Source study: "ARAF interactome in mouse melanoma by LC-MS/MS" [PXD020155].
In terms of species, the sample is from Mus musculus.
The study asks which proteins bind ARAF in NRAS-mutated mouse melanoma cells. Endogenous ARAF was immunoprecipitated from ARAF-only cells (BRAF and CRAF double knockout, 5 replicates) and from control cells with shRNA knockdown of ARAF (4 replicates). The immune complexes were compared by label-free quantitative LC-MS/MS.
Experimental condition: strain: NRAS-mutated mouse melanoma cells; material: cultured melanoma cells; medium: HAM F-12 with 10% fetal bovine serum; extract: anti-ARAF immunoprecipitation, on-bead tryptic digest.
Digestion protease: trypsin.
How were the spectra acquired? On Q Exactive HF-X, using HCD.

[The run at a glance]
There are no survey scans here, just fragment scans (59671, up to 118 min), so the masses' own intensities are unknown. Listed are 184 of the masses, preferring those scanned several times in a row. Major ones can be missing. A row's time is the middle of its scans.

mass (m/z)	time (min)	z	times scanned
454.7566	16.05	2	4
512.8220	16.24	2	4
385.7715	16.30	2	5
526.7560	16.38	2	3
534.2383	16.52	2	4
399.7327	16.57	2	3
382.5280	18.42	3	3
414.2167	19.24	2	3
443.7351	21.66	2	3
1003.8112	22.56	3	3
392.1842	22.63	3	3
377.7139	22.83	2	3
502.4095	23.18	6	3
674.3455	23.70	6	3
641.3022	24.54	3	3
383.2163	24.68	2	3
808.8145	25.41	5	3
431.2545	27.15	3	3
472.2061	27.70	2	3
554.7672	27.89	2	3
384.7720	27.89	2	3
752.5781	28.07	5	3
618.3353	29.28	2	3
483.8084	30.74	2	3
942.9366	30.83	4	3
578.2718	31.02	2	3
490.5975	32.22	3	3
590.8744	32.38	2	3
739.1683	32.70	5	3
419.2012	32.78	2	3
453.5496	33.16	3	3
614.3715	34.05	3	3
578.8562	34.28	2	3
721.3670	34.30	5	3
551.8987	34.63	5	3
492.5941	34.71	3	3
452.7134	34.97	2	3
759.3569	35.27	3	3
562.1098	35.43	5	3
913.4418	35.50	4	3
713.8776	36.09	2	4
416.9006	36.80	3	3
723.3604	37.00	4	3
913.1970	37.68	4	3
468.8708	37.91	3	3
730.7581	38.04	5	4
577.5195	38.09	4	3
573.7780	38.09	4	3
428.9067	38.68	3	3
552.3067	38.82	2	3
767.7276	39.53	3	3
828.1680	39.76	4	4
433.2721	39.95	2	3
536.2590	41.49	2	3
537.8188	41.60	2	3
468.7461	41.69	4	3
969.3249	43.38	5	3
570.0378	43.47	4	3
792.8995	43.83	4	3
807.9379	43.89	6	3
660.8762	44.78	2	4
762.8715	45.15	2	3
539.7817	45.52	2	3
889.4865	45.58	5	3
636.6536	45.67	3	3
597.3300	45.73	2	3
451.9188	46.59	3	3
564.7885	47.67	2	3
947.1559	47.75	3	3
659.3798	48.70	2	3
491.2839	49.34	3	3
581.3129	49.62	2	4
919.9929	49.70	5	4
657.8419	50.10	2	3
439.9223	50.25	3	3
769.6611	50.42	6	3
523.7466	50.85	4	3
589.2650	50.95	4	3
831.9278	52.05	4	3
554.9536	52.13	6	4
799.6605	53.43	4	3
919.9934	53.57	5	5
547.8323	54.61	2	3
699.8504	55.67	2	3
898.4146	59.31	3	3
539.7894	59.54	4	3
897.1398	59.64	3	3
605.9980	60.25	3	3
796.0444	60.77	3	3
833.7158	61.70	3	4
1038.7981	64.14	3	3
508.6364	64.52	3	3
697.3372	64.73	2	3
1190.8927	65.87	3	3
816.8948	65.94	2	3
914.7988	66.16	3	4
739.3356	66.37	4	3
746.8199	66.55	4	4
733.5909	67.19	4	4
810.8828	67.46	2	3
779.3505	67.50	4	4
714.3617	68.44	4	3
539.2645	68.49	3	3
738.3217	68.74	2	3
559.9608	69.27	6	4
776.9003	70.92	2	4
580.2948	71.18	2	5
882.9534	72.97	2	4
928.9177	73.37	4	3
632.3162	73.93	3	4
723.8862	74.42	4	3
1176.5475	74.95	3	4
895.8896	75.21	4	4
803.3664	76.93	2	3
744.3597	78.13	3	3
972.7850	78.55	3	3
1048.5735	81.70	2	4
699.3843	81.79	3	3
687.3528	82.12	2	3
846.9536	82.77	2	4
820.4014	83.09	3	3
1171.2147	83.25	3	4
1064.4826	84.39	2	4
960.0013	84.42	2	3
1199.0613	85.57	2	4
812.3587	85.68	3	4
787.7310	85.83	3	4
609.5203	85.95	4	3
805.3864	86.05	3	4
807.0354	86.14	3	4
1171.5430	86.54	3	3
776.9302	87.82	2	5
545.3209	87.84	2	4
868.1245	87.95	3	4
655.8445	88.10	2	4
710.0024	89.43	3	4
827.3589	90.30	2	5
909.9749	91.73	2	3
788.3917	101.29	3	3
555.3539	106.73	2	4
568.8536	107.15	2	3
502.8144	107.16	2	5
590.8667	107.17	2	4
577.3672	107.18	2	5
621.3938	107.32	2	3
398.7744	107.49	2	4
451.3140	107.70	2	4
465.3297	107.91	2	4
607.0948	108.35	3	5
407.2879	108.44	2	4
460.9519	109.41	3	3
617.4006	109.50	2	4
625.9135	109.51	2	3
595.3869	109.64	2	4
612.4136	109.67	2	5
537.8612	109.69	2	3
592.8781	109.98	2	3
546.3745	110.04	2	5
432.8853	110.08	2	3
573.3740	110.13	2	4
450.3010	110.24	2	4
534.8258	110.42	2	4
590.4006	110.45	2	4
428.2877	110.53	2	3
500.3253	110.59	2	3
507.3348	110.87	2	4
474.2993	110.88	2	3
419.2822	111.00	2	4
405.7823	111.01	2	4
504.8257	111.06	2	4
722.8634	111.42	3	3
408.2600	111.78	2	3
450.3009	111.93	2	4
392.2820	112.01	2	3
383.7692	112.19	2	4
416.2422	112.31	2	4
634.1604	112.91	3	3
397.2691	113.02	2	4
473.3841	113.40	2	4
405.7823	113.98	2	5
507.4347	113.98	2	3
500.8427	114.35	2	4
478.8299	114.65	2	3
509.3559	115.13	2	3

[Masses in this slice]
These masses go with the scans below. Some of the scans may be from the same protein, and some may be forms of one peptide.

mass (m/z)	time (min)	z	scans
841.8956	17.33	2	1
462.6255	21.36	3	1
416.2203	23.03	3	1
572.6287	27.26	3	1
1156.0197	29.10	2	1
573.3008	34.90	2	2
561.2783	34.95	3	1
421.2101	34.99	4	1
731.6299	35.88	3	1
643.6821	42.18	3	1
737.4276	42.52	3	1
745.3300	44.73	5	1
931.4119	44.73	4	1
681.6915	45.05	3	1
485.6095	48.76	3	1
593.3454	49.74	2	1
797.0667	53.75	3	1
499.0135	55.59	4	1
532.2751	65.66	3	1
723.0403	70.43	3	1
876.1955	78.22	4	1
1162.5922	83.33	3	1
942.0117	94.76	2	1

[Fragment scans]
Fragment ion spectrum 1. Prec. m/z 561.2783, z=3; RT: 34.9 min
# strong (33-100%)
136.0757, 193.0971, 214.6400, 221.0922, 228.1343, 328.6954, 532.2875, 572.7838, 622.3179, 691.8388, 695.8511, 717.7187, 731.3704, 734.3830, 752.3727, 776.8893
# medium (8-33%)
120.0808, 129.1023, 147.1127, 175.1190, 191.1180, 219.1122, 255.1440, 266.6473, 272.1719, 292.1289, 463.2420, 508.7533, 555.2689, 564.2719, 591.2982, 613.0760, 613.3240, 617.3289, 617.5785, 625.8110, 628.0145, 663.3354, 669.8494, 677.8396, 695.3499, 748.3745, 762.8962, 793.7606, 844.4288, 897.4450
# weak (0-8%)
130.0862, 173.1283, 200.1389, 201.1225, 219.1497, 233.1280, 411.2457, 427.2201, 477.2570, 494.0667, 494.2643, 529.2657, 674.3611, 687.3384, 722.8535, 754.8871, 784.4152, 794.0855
Matches: {"GYAFVQYANERHAR": 0.99}
Peak annotations:
- 120.0808: imm. F
- 136.0757: imm. Y
- 175.1190: y1
- 191.1180: int. AF-28
- 193.0971: a2
- 200.1389: int. VQ-28
- 219.1122: int. AF
- 221.0922: b2
- 228.1343: int. VQ
- 292.1289: b3
- 427.2201: y7^2+
- 508.7533: y8^2+
- 555.2689: parent-18^3+
- 564.2719: y9-17^2+
- 572.7838: y9^2+
- 622.3179: y10^2+
- 687.3384: y11-17^2+
- 695.8511: y11^2+
- 722.8535: y12-17^2+
- 731.3704: y12^2+

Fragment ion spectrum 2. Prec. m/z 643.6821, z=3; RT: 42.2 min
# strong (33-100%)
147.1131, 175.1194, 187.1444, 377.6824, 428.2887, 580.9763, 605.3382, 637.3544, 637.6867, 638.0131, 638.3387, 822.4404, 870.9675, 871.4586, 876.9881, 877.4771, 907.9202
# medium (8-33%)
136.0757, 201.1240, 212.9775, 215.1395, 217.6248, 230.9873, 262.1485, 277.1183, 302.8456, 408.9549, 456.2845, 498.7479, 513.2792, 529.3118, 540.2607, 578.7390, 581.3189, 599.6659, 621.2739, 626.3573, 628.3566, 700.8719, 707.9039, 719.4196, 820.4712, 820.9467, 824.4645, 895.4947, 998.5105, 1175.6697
Matches: {"DNRRPDLEIYKPGLSR": 0.90}
Peak annotations:
- 136.0757: imm. Y
- 175.1194: y1
- 262.1485: y2
- 377.6824: b6^2+
- 498.7479: b8^2+
- 529.3118: y5
- 605.3382: y15^3+
- 637.3544: y11-17^2+
- 637.6867: parent-18^3+
- 638.0131: parent-17^3+
- 700.8719: b11^2+
- 820.4712: y7
- 1175.6697: y10

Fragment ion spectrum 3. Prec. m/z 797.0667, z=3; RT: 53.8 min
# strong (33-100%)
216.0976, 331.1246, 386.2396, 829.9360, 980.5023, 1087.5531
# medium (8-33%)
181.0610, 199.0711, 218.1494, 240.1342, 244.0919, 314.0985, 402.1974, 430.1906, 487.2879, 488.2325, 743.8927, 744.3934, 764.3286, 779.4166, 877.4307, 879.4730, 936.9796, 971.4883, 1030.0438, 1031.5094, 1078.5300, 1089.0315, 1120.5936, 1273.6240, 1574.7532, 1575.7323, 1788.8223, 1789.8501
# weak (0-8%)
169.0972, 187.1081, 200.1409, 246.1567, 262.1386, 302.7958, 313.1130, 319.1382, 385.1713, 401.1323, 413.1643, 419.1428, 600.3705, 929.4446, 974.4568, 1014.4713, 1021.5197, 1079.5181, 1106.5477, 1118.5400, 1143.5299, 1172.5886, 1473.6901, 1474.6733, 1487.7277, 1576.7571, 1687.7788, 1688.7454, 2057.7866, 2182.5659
Matches: {"SQDVSDVTAAERENSSLLTPAAK": 0.99}
Peak annotations:
- 169.0972: int. PA
- 187.1081: int. VS
- 199.0711: b2-17
- 200.1409: y2-18
- 216.0976: b2
- 218.1494: y2
- 240.1342: int. PAA
- 244.0919: int. QD
- 313.1130: b3-18
- 314.0985: b3-17
- 331.1246: b3
- 386.2396: y4
- 402.1974: a4
- 413.1643: b4-17
- 430.1906: b4
- 487.2879: y5
- 600.3705: y6
- 743.8927: y14^2+
- 744.3934: y14^2+ M+1
- 779.4166: y15^2+
- 829.9360: y16^2+
- 879.4730: y17^2+
- 936.9796: y18^2+
- 971.4883: y19-18^2+
- 980.5023: y19^2+
- 1021.5197: y20-17^2+
- 1030.0438: y20^2+
- 1078.5300: y21-18^2+
- 1087.5531: y21^2+

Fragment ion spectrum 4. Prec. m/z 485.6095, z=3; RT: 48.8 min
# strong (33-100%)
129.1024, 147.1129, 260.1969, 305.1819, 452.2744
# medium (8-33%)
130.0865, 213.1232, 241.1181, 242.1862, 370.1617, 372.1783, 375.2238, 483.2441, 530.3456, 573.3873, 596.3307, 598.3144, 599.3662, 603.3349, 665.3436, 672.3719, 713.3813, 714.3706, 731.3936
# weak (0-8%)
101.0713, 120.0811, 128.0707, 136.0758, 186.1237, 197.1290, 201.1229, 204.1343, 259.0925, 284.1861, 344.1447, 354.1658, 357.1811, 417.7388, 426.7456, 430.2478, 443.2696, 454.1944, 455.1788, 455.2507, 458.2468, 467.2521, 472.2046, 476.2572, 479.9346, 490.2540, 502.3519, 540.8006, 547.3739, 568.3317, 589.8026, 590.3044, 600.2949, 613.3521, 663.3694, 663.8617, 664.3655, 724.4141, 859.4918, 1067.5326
Matches: unknown

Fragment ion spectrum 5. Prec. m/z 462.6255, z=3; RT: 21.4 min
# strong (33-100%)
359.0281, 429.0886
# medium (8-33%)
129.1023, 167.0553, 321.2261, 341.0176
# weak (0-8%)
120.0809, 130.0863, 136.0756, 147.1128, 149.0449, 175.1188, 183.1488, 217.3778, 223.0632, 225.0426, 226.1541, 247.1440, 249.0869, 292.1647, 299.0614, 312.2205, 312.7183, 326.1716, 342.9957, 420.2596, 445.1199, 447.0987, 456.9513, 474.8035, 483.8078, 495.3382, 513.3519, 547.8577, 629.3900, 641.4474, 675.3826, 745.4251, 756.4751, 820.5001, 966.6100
Matches: {"KYKPLDLRPKK": 0.99}
Peak annotations:
- 129.1023: y1-18
- 130.0863: y1-17
- 136.0756: imm. Y
- 147.1128: y1
- 292.1647: b2
- 312.7183: y5-17^2+
- 321.2261: y5^2+
- 420.2596: b3
- 456.9513: parent-17^3+
- 474.8035: y8-18^2+
- 483.8078: y8^2+
- 547.8577: y9^2+
- 629.3900: y10^2+
- 641.4474: y5
- 745.4251: b6
- 756.4751: y6
- 966.6100: y8

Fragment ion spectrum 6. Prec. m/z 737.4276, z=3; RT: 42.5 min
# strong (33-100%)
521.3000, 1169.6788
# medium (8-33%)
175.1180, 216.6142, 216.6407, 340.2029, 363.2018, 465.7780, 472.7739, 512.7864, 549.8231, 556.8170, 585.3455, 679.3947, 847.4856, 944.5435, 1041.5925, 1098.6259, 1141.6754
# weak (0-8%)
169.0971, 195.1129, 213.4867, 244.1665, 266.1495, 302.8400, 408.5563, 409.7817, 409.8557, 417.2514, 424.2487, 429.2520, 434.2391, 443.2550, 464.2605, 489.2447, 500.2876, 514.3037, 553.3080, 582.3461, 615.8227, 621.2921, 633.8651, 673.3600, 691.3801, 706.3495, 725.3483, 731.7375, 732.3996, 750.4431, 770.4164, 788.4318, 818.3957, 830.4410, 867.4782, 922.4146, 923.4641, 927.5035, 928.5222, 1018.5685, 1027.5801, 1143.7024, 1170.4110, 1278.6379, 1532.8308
Matches: {"AAVGPARLPPPAAPPPAPPPGRR": 0.99}
Peak annotations:
- 169.0971: int. PA
- 175.1180: y1
- 195.1129: int. PP
- 266.1495: int. PPA
- 340.2029: y6^2+
- 363.2018: int. PPPA
- 417.2514: b9^2+
- 424.2487: y8^2+
- 434.2391: int. PPPAA
- 464.2605: y9-17^2+
- 465.7780: b10^2+
- 472.7739: y9^2+
- 512.7864: y10-17^2+
- 514.3037: b11^2+
- 521.3000: y10^2+
- 549.8231: b12^2+
- 556.8170: y11^2+
- 582.3461: y5
- 585.3455: b13^2+
- 633.8651: b14^2+
- 679.3947: y6
- 750.4431: y7
- 847.4856: y8
- 927.5035: y9-17
- 944.5435: y9
- 1018.5685: b22^2+
- 1041.5925: y10
- 1098.6259: b12
- 1141.6754: a13
- 1169.6788: b13

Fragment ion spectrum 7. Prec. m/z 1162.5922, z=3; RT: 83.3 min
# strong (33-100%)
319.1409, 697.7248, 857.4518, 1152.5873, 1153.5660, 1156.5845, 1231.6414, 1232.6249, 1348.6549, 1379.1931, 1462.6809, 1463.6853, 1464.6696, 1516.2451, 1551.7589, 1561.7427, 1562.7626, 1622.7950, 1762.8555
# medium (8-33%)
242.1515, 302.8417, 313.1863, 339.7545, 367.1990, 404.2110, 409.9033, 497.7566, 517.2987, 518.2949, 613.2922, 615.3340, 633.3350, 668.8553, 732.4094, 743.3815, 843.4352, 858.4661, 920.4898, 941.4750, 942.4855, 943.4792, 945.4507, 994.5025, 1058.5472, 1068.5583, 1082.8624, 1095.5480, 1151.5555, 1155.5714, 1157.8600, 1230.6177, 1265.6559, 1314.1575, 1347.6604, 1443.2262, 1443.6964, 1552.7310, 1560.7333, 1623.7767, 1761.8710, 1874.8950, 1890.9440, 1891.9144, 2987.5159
Matches: {"QLAAAFQEEFTVREDLMGLAIGTHGANIQQAR": 0.90}
Peak annotations:
- 242.1515: b2
- 313.1863: b3
- 367.1990: b4-17
- 497.7566: y9^2+
- 633.3350: y12^2+
- 668.8553: y13^2+
- 857.4518: y8
- 994.5025: y9
- 1095.5480: y10
- 1152.5873: y11
- 1156.5845: parent-18^3+
- 1265.6559: y12
- 1314.1575: y24^2+
- 1379.1931: b26^2+
- 1516.2451: y27^2+
- 1551.7589: y28^2+
- 1622.7950: y30^2+

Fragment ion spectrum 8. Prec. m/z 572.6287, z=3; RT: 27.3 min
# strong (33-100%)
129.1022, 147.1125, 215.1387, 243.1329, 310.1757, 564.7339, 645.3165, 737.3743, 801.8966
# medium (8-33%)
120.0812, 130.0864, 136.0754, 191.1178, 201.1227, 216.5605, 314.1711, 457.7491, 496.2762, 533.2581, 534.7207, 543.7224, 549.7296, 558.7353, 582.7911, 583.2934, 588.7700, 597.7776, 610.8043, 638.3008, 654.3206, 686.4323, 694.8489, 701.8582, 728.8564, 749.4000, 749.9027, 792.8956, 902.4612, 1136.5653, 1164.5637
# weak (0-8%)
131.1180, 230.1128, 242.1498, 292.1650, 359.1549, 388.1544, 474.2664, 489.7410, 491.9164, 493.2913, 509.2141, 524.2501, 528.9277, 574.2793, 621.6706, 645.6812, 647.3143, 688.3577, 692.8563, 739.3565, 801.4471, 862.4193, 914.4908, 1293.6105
Matches: {"IEALQRHENESVYK": 0.99}
Peak annotations:
- 129.1022: y1-18
- 130.0864: y1-17
- 136.0754: imm. Y
- 147.1125: y1
- 215.1387: a2
- 242.1498: int. LQ
- 243.1329: b2
- 292.1650: y2-18
- 310.1757: y2
- 314.1711: b3
- 491.9164: y12^3+
- 496.2762: y4
- 610.8043: b10^2+
- 645.3165: y10^2+
- 654.3206: b11^2+
- 692.8563: y11-18^2+
- 694.8489: b12-18^2+
- 701.8582: y11^2+
- 728.8564: y12-17^2+
- 737.3743: y12^2+
- 739.3565: y6
- 792.8956: y13-18^2+
- 801.8966: y13^2+

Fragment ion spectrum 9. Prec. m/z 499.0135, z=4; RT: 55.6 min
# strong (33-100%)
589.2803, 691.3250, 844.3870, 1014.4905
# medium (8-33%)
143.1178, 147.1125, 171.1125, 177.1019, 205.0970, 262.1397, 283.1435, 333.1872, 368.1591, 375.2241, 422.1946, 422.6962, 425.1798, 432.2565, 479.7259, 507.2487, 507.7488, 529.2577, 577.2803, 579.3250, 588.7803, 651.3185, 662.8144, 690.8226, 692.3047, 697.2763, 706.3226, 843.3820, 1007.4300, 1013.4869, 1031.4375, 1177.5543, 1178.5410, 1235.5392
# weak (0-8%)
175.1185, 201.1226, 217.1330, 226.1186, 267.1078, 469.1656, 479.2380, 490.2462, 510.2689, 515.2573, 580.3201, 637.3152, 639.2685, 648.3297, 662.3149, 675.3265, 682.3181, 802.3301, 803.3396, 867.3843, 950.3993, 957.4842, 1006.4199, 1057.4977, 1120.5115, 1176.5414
Matches: {"KNPREEGM[+15.9949]VPFIFVGTR": 0.90}
Peak annotations:
- 175.1185: y1
- 226.1186: b2-17
- 333.1872: y3
- 432.2565: y4
- 479.7259: b8^2+
- 529.2577: b9^2+
- 579.3250: y5
- 651.3185: b11^2+
Likely interfering peptide: LGFYGLHESDLDK, 3+, precursor 498.58. Ions: y1 147.1125, b2 171.1125, y2 262.1397, y3 375.2241, y5 577.2803, y6 706.3226, y7 843.3820, y9 1013.4869

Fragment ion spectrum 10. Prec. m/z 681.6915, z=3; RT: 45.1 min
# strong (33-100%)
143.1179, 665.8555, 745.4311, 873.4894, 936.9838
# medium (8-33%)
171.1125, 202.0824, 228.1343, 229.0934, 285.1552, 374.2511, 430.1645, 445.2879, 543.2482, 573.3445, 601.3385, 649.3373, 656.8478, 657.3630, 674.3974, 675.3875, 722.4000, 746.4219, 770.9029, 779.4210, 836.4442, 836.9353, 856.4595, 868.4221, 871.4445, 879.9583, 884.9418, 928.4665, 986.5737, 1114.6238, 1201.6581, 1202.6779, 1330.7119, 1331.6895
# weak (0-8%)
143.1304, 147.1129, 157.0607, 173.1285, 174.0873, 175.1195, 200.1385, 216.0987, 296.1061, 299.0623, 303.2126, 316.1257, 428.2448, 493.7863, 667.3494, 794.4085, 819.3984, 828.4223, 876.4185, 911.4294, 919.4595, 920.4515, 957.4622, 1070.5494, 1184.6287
Matches: {"GINSNNLESQLQATQAARK": 0.99}
Peak annotations:
- 143.1179: a2
- 147.1129: y1
- 171.1125: b2
- 174.0873: int. NS-28
- 200.1385: int. IN-28
- 202.0824: int. NS
- 216.0987: int. SQ
- 228.1343: int. IN
- 229.0934: int. NN
- 285.1552: b3
- 303.2126: y2
- 316.1257: int. NSN
- 374.2511: y3
- 428.2448: y8-18^2+
- 430.1645: int. NSNN
- 445.2879: y4
- 493.7863: y9^2+
- 573.3445: y5
- 601.3385: y11^2+
- 656.8478: y12-18^2+
- 657.3630: y6-17
- 665.8555: y12^2+
- 674.3974: y6
- 722.4000: y13^2+
- 745.4311: y7
- 770.9029: y14-17^2+
- 779.4210: y14^2+
- 836.4442: y15^2+
- 856.4595: y8-17
- 871.4445: y16-17^2+
- 873.4894: y8
- 879.9583: y16^2+
- 911.4294: b9-18
- 928.4665: y17-17^2+
- 936.9838: y17^2+
- 986.5737: y9
- 1114.6238: y10
- 1184.6287: y11-17
- 1201.6581: y11
- 1330.7119: y12

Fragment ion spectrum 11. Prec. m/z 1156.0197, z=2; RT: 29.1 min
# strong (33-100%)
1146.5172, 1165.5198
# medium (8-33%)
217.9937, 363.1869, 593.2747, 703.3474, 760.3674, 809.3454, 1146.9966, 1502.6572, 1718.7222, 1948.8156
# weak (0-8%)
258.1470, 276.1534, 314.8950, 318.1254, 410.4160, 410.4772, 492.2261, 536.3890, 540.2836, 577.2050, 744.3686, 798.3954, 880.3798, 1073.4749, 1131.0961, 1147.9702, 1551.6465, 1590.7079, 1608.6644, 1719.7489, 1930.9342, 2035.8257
Matches: {"RTGGPAYGPSSDPSTASETESEK": 0.90}
Peak annotations:
- 258.1470: y2-18
- 276.1534: y2
- 318.1254: int. SET
- 363.1869: y3
- 492.2261: y4
- 540.2836: b6
- 593.2747: y5
- 703.3474: b7
- 760.3674: b8
- 809.3454: y7
- 880.3798: y8
- 1146.5172: b12
- 1146.9966: parent-18^2+
- 1165.5198: y11
- 1502.6572: b16
- 1551.6465: y15
- 1608.6644: y16
- 1718.7222: b18
- 1948.8156: b20
- 2035.8257: y21-18

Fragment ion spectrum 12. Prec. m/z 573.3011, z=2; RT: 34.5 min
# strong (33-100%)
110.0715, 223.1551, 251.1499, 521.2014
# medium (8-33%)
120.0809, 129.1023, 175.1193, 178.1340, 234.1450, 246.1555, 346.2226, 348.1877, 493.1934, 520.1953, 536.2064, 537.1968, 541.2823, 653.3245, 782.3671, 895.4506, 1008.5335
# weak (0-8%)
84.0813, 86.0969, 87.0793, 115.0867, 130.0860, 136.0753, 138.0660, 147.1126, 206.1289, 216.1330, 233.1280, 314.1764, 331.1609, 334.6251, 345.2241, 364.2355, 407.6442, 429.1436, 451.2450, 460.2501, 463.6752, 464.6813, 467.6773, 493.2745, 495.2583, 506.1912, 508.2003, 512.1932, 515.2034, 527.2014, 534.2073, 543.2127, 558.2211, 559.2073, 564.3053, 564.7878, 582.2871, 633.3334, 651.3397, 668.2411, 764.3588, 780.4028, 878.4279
Matches: {"SFLFSSRSSK": 0.90}
Peak annotations:
- 84.0813: imm. K-17
- 86.0969: imm. L/I
- 120.0809: imm. F
- 129.1023: y1-18
- 130.0860: y1-17
- 147.1126: y1
- 216.1330: y2-18
- 234.1450: y2
- 348.1877: b3
- 460.2501: y4-17
- 495.2583: b4
- 564.3053: y5
- 564.7878: parent-17^2+
- 582.2871: b5
- 633.3334: y6-18
- 651.3397: y6
- 780.4028: y7-18

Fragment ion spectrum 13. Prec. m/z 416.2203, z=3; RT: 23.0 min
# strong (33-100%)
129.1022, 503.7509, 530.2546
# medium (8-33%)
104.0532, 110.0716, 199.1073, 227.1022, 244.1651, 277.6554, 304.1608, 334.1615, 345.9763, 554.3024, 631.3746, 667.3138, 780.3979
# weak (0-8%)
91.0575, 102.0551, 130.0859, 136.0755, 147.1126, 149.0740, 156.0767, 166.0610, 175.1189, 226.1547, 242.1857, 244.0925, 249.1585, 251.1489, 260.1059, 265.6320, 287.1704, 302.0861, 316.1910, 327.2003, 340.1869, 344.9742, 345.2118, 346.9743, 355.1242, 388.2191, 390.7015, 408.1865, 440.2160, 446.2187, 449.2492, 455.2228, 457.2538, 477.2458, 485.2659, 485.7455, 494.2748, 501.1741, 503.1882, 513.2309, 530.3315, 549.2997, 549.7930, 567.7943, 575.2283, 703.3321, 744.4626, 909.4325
Matches: {"MQENITGKTPK": 0.99}
Peak annotations:
- 102.0551: imm. E
- 104.0532: imm. M
- 129.1022: y1-18
- 130.0859: y1-17
- 147.1126: y1
- 226.1547: y2-18
- 244.1651: y2
- 260.1059: b2
- 316.1910: y6^2+
- 327.2003: y3-18
- 345.2118: y3
- 485.2659: y9-18^2+
- 494.2748: y9^2+
- 503.1882: b4
- 530.3315: y5
- 549.2997: y10-18^2+
- 549.7930: y10-17^2+
- 631.3746: y6
- 744.4626: y7

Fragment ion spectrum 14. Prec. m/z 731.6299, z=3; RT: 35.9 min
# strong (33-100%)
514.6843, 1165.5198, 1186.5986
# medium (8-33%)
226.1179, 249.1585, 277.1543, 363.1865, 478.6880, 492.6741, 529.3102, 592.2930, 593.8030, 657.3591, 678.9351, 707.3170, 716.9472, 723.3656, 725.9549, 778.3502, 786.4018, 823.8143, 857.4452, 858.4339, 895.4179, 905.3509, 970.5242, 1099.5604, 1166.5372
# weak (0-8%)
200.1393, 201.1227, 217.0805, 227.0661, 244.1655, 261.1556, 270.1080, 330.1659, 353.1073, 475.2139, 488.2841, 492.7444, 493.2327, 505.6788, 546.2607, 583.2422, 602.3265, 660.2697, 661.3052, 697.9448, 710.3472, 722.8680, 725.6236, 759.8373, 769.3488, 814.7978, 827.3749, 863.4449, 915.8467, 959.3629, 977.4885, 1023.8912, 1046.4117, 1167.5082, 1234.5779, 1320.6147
Matches: {"TGGPAYGPSSDPSTASETESEK, carrying a calcium ion in place of two protons (+37.947 Da) at an undetermined site": 0.40}
Peak annotations:
- 363.1865: y3
- 678.9351: y20^3+
- 697.9448: y21^3+
- 725.6236: parent-18^3+
- 725.9549: parent-17^3+
- 823.8143: y16^2+
- 905.3509: y17^2+
- 1046.4117: y21^2+
- 1165.5198: y11

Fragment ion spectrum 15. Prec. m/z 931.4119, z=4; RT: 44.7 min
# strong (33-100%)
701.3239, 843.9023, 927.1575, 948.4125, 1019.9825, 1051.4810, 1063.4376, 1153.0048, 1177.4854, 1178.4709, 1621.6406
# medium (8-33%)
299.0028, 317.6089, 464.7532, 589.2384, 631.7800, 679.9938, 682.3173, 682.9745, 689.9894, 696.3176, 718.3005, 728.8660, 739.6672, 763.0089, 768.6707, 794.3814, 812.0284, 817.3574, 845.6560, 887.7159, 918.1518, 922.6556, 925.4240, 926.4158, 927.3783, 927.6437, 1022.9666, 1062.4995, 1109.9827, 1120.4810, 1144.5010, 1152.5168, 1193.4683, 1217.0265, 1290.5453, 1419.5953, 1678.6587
Matches: {"TDEDRTVMDGGLESDGPNM[+15.9949]TENGLEDESRPQRR": 0.90}
Peak annotations:
- 464.7532: y7^2+
- 589.2384: b11^2+
- 682.3173: y17^3+
- 701.3239: y18^3+
- 718.3005: b6
- 728.8660: y12^2+
- 739.6672: y19^3+
- 768.6707: y20^3+
- 817.3574: b7
- 843.9023: y14^2+
- 927.1575: parent-17^4+
- 948.4125: b8
- 1022.9666: y17^2+
- 1051.4810: y18^2+
- 1063.4376: b9
- 1152.5168: y20^2+
- 1177.4854: b11
- 1217.0265: y21^2+
- 1290.5453: b12
- 1419.5953: b13
- 1621.6406: b15
- 1678.6587: b16

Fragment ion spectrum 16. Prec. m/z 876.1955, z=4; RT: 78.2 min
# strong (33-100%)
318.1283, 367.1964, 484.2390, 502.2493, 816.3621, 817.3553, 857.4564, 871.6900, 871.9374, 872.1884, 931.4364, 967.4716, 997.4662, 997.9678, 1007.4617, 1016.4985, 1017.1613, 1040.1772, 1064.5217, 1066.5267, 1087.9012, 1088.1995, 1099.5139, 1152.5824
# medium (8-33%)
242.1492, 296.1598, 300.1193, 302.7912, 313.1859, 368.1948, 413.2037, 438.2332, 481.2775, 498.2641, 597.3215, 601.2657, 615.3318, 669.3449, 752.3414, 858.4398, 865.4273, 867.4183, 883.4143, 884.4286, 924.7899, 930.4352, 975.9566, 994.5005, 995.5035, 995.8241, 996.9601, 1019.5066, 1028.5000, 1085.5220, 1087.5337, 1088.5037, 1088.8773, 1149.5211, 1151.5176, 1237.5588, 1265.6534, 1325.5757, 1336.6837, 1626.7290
Relative to scan 7, this peptide measures about 16.00 Da heavier. Shared peaks include that scan's b2, b3, y8, y9, y11 and y12.
Matches: {"QLAAAFQEEFTVREDLM[+15.9949]GLAIGTHGANIQQAR": 0.90}
Peak annotations:
- 242.1492: b2
- 296.1598: b3-17
- 313.1859: b3
- 367.1964: b4-17
- 438.2332: b5-17
- 857.4564: y8
- 871.6900: parent-18^4+
- 871.9374: parent-17^4+
- 872.1884: parent-17^4+ M+1
- 924.7899: y25^3+
- 967.4716: y26^3+
- 994.5005: y9
- 995.5035: y9 M+1
- 997.4662: y19-17^2+
- 997.9678: y19-17^2+ M+1
- 1016.4985: y27^3+
- 1040.1772: y28^3+
- 1087.5337: y30^3+
- 1152.5824: y11
- 1265.6534: y12
- 1336.6837: y13

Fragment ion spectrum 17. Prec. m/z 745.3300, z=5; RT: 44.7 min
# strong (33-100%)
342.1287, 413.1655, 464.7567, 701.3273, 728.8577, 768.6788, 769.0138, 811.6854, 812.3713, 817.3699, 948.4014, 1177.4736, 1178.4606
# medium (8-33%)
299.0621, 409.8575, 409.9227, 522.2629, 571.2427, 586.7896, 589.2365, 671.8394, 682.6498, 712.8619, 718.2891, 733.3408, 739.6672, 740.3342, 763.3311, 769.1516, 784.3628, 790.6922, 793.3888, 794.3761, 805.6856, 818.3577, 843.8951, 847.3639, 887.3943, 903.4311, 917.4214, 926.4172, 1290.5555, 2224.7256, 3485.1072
The same neutral mass as scan 15, in a different charge state and at about the same time. The peaks in common include that scan's b11^2+, b12, y7^2+, y12^2+, y14^2+, y18^3+, y19^3+ and y20^3+.
Matches: {"TDEDRTVMDGGLESDGPNM[+15.9949]TENGLEDESRPQRR": 0.99}
Peak annotations:
- 464.7567: y7^2+
- 522.2629: y8^2+
- 586.7896: y9^2+
- 589.2365: b11^2+
- 671.8394: y11^2+
- 701.3273: y18^3+
- 718.2891: b6
- 728.8577: y12^2+
- 739.6672: y19^3+
- 768.6788: y20^3+
- 769.0138: y20^3+ M+1
- 784.3628: y13-18^2+
- 793.3888: y13^2+
- 811.6854: y21^3+
- 817.3699: b7
- 843.8951: y14^2+
- 887.3943: y24^3+
- 917.4214: y15^2+
- 948.4014: b8
- 1177.4736: b11
- 1290.5555: b12

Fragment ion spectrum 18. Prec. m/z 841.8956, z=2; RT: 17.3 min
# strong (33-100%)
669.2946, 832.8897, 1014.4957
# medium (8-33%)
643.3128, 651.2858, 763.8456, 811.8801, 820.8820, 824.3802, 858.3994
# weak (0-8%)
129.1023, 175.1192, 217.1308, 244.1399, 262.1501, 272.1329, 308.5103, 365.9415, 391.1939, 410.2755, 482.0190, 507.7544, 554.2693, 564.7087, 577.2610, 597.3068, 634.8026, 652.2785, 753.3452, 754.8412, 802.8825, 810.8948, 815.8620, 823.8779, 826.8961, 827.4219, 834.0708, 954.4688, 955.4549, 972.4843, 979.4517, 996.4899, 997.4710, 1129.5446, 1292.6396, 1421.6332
Matches: {"AGPGDRDPPSRGEESR": 0.90}
Peak annotations:
- 175.1192: y1
- 244.1399: y2-18
- 262.1501: y2
- 391.1939: y3
- 507.7544: y9^2+
- 554.2693: b6
- 577.2610: y5
- 634.8026: y11-17^2+
- 643.3128: y11^2+
- 651.2858: b7-18
- 652.2785: b7-17
- 669.2946: b7
- 754.8412: b15^2+
- 832.8897: parent-18^2+
- 996.4899: y9-18
- 997.4710: y9-17
- 1014.4957: y9
- 1129.5446: y10
- 1421.6332: b14

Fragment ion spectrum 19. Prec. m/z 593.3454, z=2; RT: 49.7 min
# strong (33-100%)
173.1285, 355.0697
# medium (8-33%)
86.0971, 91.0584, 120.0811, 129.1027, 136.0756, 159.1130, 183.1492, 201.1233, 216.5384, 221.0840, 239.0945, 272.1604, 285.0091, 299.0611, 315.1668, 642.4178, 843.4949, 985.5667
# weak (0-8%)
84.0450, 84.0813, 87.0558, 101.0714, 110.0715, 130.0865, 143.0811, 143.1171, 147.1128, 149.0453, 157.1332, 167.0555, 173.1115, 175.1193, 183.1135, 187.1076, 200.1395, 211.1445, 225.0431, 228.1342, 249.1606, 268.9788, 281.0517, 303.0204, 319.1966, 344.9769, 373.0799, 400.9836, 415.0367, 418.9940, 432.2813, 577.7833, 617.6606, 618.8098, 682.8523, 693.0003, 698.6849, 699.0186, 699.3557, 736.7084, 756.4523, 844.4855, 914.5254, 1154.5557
Matches: {"SLAASNPILTAK": 0.99}
Peak annotations:
- 84.0813: imm. K-17
- 86.0971: imm. L/I
- 87.0558: imm. N
- 129.1027: y1-18
- 130.0865: y1-17
- 147.1128: y1
- 173.1285: a2
- 183.1135: b2-18
- 200.1395: y2-18
- 201.1233: b2
- 272.1604: b3
- 319.1966: y3
- 432.2813: y4
- 642.4178: y6
- 843.4949: y8
- 914.5254: y9
- 985.5667: y10

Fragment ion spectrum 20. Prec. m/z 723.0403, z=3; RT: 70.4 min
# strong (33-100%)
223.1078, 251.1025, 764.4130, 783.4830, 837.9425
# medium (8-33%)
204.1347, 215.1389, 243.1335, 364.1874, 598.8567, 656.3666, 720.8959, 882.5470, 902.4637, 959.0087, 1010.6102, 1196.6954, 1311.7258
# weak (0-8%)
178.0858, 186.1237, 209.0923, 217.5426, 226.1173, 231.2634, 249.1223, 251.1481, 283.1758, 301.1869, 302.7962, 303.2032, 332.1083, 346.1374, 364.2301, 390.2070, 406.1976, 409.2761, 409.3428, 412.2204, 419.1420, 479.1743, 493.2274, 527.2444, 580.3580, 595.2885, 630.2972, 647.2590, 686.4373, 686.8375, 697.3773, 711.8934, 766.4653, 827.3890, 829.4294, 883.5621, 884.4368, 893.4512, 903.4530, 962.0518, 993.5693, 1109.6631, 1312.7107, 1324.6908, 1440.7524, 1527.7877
Matches: {"SYLEFSEDSVQVPRNLVGK": 0.99}
Peak annotations:
- 186.1237: y2-18
- 204.1347: y2
- 215.1389: int. LE-28
- 223.1078: a2
- 243.1335: int. LE
- 251.1025: b2
- 303.2032: y3
- 332.1083: int. SED
- 364.1874: b3
- 406.1976: int. YLE
- 419.1420: int. SEDS
- 479.1743: int. FSED
- 493.2274: b4
- 580.3580: int. PRNLV
- 598.8567: y11^2+
- 656.3666: y12^2+
- 686.4373: y6
- 711.8934: y13-18^2+
- 720.8959: y13^2+
- 764.4130: y14^2+
- 766.4653: y7-17
- 783.4830: y7
- 829.4294: y15-17^2+
- 837.9425: y15^2+
- 882.5470: y8
- 893.4512: y16-18^2+
- 902.4637: y16^2+
- 959.0087: y17^2+
- 993.5693: y9-17
- 1010.6102: y9
- 1109.6631: y10
- 1196.6954: y11
- 1311.7258: y12
- 1440.7524: y13
- 1527.7877: y14

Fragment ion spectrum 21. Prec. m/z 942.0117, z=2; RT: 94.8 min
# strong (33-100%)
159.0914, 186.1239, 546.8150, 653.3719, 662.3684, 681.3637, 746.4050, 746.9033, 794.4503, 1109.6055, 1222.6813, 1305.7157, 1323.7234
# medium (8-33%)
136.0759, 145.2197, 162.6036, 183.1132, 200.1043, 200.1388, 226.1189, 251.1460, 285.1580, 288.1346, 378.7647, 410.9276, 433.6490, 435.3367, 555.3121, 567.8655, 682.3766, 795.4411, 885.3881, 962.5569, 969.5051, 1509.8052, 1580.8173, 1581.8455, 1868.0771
Matches: {"NVPVRDIPAFLTWAQVG": 0.90}
Peak annotations:
- 159.0914: imm. W
- 186.1239: a2
- 288.1346: int. TW
- 555.3121: b10^2+
- 653.3719: b12-18^2+
- 662.3684: b12^2+
- 681.3637: b6
- 746.4050: b13-18^2+
- 746.9033: b13-17^2+
- 794.4503: b7
- 962.5569: b9
- 1109.6055: b10
- 1222.6813: b11
- 1305.7157: b12-18
- 1323.7234: b12
- 1509.8052: b13
- 1580.8173: b14

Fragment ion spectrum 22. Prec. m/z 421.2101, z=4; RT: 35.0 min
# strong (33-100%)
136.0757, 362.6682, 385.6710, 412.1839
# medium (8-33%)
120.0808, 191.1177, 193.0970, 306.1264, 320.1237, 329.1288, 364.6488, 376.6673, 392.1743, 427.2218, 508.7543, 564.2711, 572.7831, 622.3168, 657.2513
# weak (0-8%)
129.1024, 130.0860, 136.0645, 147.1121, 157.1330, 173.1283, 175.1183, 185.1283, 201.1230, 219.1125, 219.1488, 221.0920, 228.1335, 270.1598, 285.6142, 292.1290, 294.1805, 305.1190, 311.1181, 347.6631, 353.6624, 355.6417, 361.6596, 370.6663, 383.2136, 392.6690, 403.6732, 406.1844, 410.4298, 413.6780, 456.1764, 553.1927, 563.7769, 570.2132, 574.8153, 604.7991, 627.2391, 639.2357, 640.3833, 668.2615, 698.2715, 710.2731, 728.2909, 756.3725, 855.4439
Same neutral mass as scan 1, in a different charge state and at about the same time. Recurring here: that scan's b2, b3, y1, y7^2+, y8^2+, y9^2+ and y10^2+.
Matches: {"GYAFVQYANERHAR": 0.99}
Peak annotations:
- 120.0808: imm. F
- 136.0757: imm. Y
- 175.1183: y1
- 193.0970: a2
- 221.0920: b2
- 270.1598: y4^2+
- 292.1290: b3
- 383.2136: y3
- 427.2218: y7^2+
- 508.7543: y8^2+
- 563.7769: y9-18^2+
- 564.2711: y9-17^2+
- 572.7831: y9^2+
- 622.3168: y10^2+

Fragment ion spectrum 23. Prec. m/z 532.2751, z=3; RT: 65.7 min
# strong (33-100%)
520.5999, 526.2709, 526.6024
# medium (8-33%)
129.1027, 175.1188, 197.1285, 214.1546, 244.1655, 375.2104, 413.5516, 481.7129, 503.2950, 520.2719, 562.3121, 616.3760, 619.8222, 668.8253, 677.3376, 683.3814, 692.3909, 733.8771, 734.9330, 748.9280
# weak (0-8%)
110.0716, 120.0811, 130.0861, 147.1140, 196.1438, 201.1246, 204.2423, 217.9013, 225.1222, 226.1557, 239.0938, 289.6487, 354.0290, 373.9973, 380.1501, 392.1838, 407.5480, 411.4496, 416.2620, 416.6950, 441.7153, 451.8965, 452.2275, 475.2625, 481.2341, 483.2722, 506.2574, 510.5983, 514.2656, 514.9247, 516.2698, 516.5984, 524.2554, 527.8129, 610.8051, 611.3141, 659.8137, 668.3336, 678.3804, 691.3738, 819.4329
Matches: {"QLDDLKVELSQLR + a calcium ion in place of two protons (+37.947 Da) (site open)": 0.90}
Peak annotations:
- 175.1188: y1
- 201.1246: int. LS
- 214.1546: a2
- 225.1222: b2-17
- 380.1501: int. VE[+37.9469]L
- 392.1838: y6^2+
- 413.5516: y10^3+
- 416.2620: y3
- 441.7153: y7^2+
- 451.8965: y11^3+
- 452.2275: y11^3+ M+1
- 481.7129: b8-17^2+
- 503.2950: y4
- 526.2709: parent-18^3+
- 526.6024: parent-17^3+
- 562.3121: y9^2+
- 611.3141: y10-17^2+
- 616.3760: y5
- 619.8222: y10^2+
- 668.3336: y11-18^2+
- 668.8253: y11-17^2+
- 677.3376: y11^2+
- 733.8771: y12^2+

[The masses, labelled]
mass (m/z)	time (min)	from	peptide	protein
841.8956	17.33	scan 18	AGPGDRDPPSRGEESR	Fxr2
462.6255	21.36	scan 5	KYKPLDLRPKK	Rpl35
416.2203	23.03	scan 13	MQENITGKTPK	Rsl1d1
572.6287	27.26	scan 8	IEALQRHENESVYK	Kpna2
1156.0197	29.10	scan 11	RTGGPAYGPSSDPSTASETESEK	Fxr2
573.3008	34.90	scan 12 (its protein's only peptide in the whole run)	SFLFSSRSSK	Mob1a (rests on one peptide)
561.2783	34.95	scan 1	GYAFVQYANERHAR	Raly
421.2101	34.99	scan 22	GYAFVQYANERHAR	Raly
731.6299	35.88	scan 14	TGGPAYGPSSDPSTASETESEK, carrying a calcium ion in place of two protons (+37.947 Da) at an undetermined site (only a guess)	Fxr2, if the peptide is right
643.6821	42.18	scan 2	DNRRPDLEIYKPGLSR	Smg6
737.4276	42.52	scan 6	AAVGPARLPPPAAPPPAPPPGRR	Fxr2
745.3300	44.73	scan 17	TDEDRTVMDGGLESDGPNM[+15.9949]TENGLEDESRPQRR	Fxr2
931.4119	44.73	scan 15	TDEDRTVMDGGLESDGPNM[+15.9949]TENGLEDESRPQRR	Fxr2
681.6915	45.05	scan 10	GINSNNLESQLQATQAARK	Kpna2
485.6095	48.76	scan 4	no label	-
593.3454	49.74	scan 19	SLAASNPILTAK	Smg6
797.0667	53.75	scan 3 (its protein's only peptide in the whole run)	SQDVSDVTAAERENSSLLTPAAK	Taf11 (rests on one peptide)
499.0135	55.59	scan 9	KNPREEGM[+15.9949]VPFIFVGTR	Fxr2
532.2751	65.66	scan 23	QLDDLKVELSQLR with a calcium ion in place of two protons (+37.947 Da); the site is not settled	Rpl35
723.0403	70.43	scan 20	SYLEFSEDSVQVPRNLVGK	Fxr2
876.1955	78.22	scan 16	QLAAAFQEEFTVREDLM[+15.9949]GLAIGTHGANIQQAR	Fxr2
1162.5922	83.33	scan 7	QLAAAFQEEFTVREDLMGLAIGTHGANIQQAR	Fxr2
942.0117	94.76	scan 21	NVPVRDIPAFLTWAQVG	Smg6

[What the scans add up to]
- Scans 2, 19 and 21: 3 peptides of Telomerase-binding protein EST1A (Smg6, P61406). These scans cover residues 43-58, 791-802 and 1402-1418 of its 1418 residues.
- Scans 5 and 23: 2 peptides of Large ribosomal subunit protein uL29 (Rpl35, Q6ZWV7). These scans cover residues 20-32 and 77-87 of its 123 residues.
- Scans 6, 7, 9, 11, 15, 16, 17, 18 and 20: 7 peptides of FMR1 autosomal homolog 2 (Fxr2, A0A991EKZ2). These scans cover residues 28-50, 299-330, 362-380, 410-426, 514-536, 543-558 and 630-662 of its 749 residues. Scan 14 may belong here too.
- Scans 8 and 10: 2 peptides of Importin subunit alpha-1 (Kpna2, P52293). These scans cover residues 84-102 and 473-486 of its 529 residues.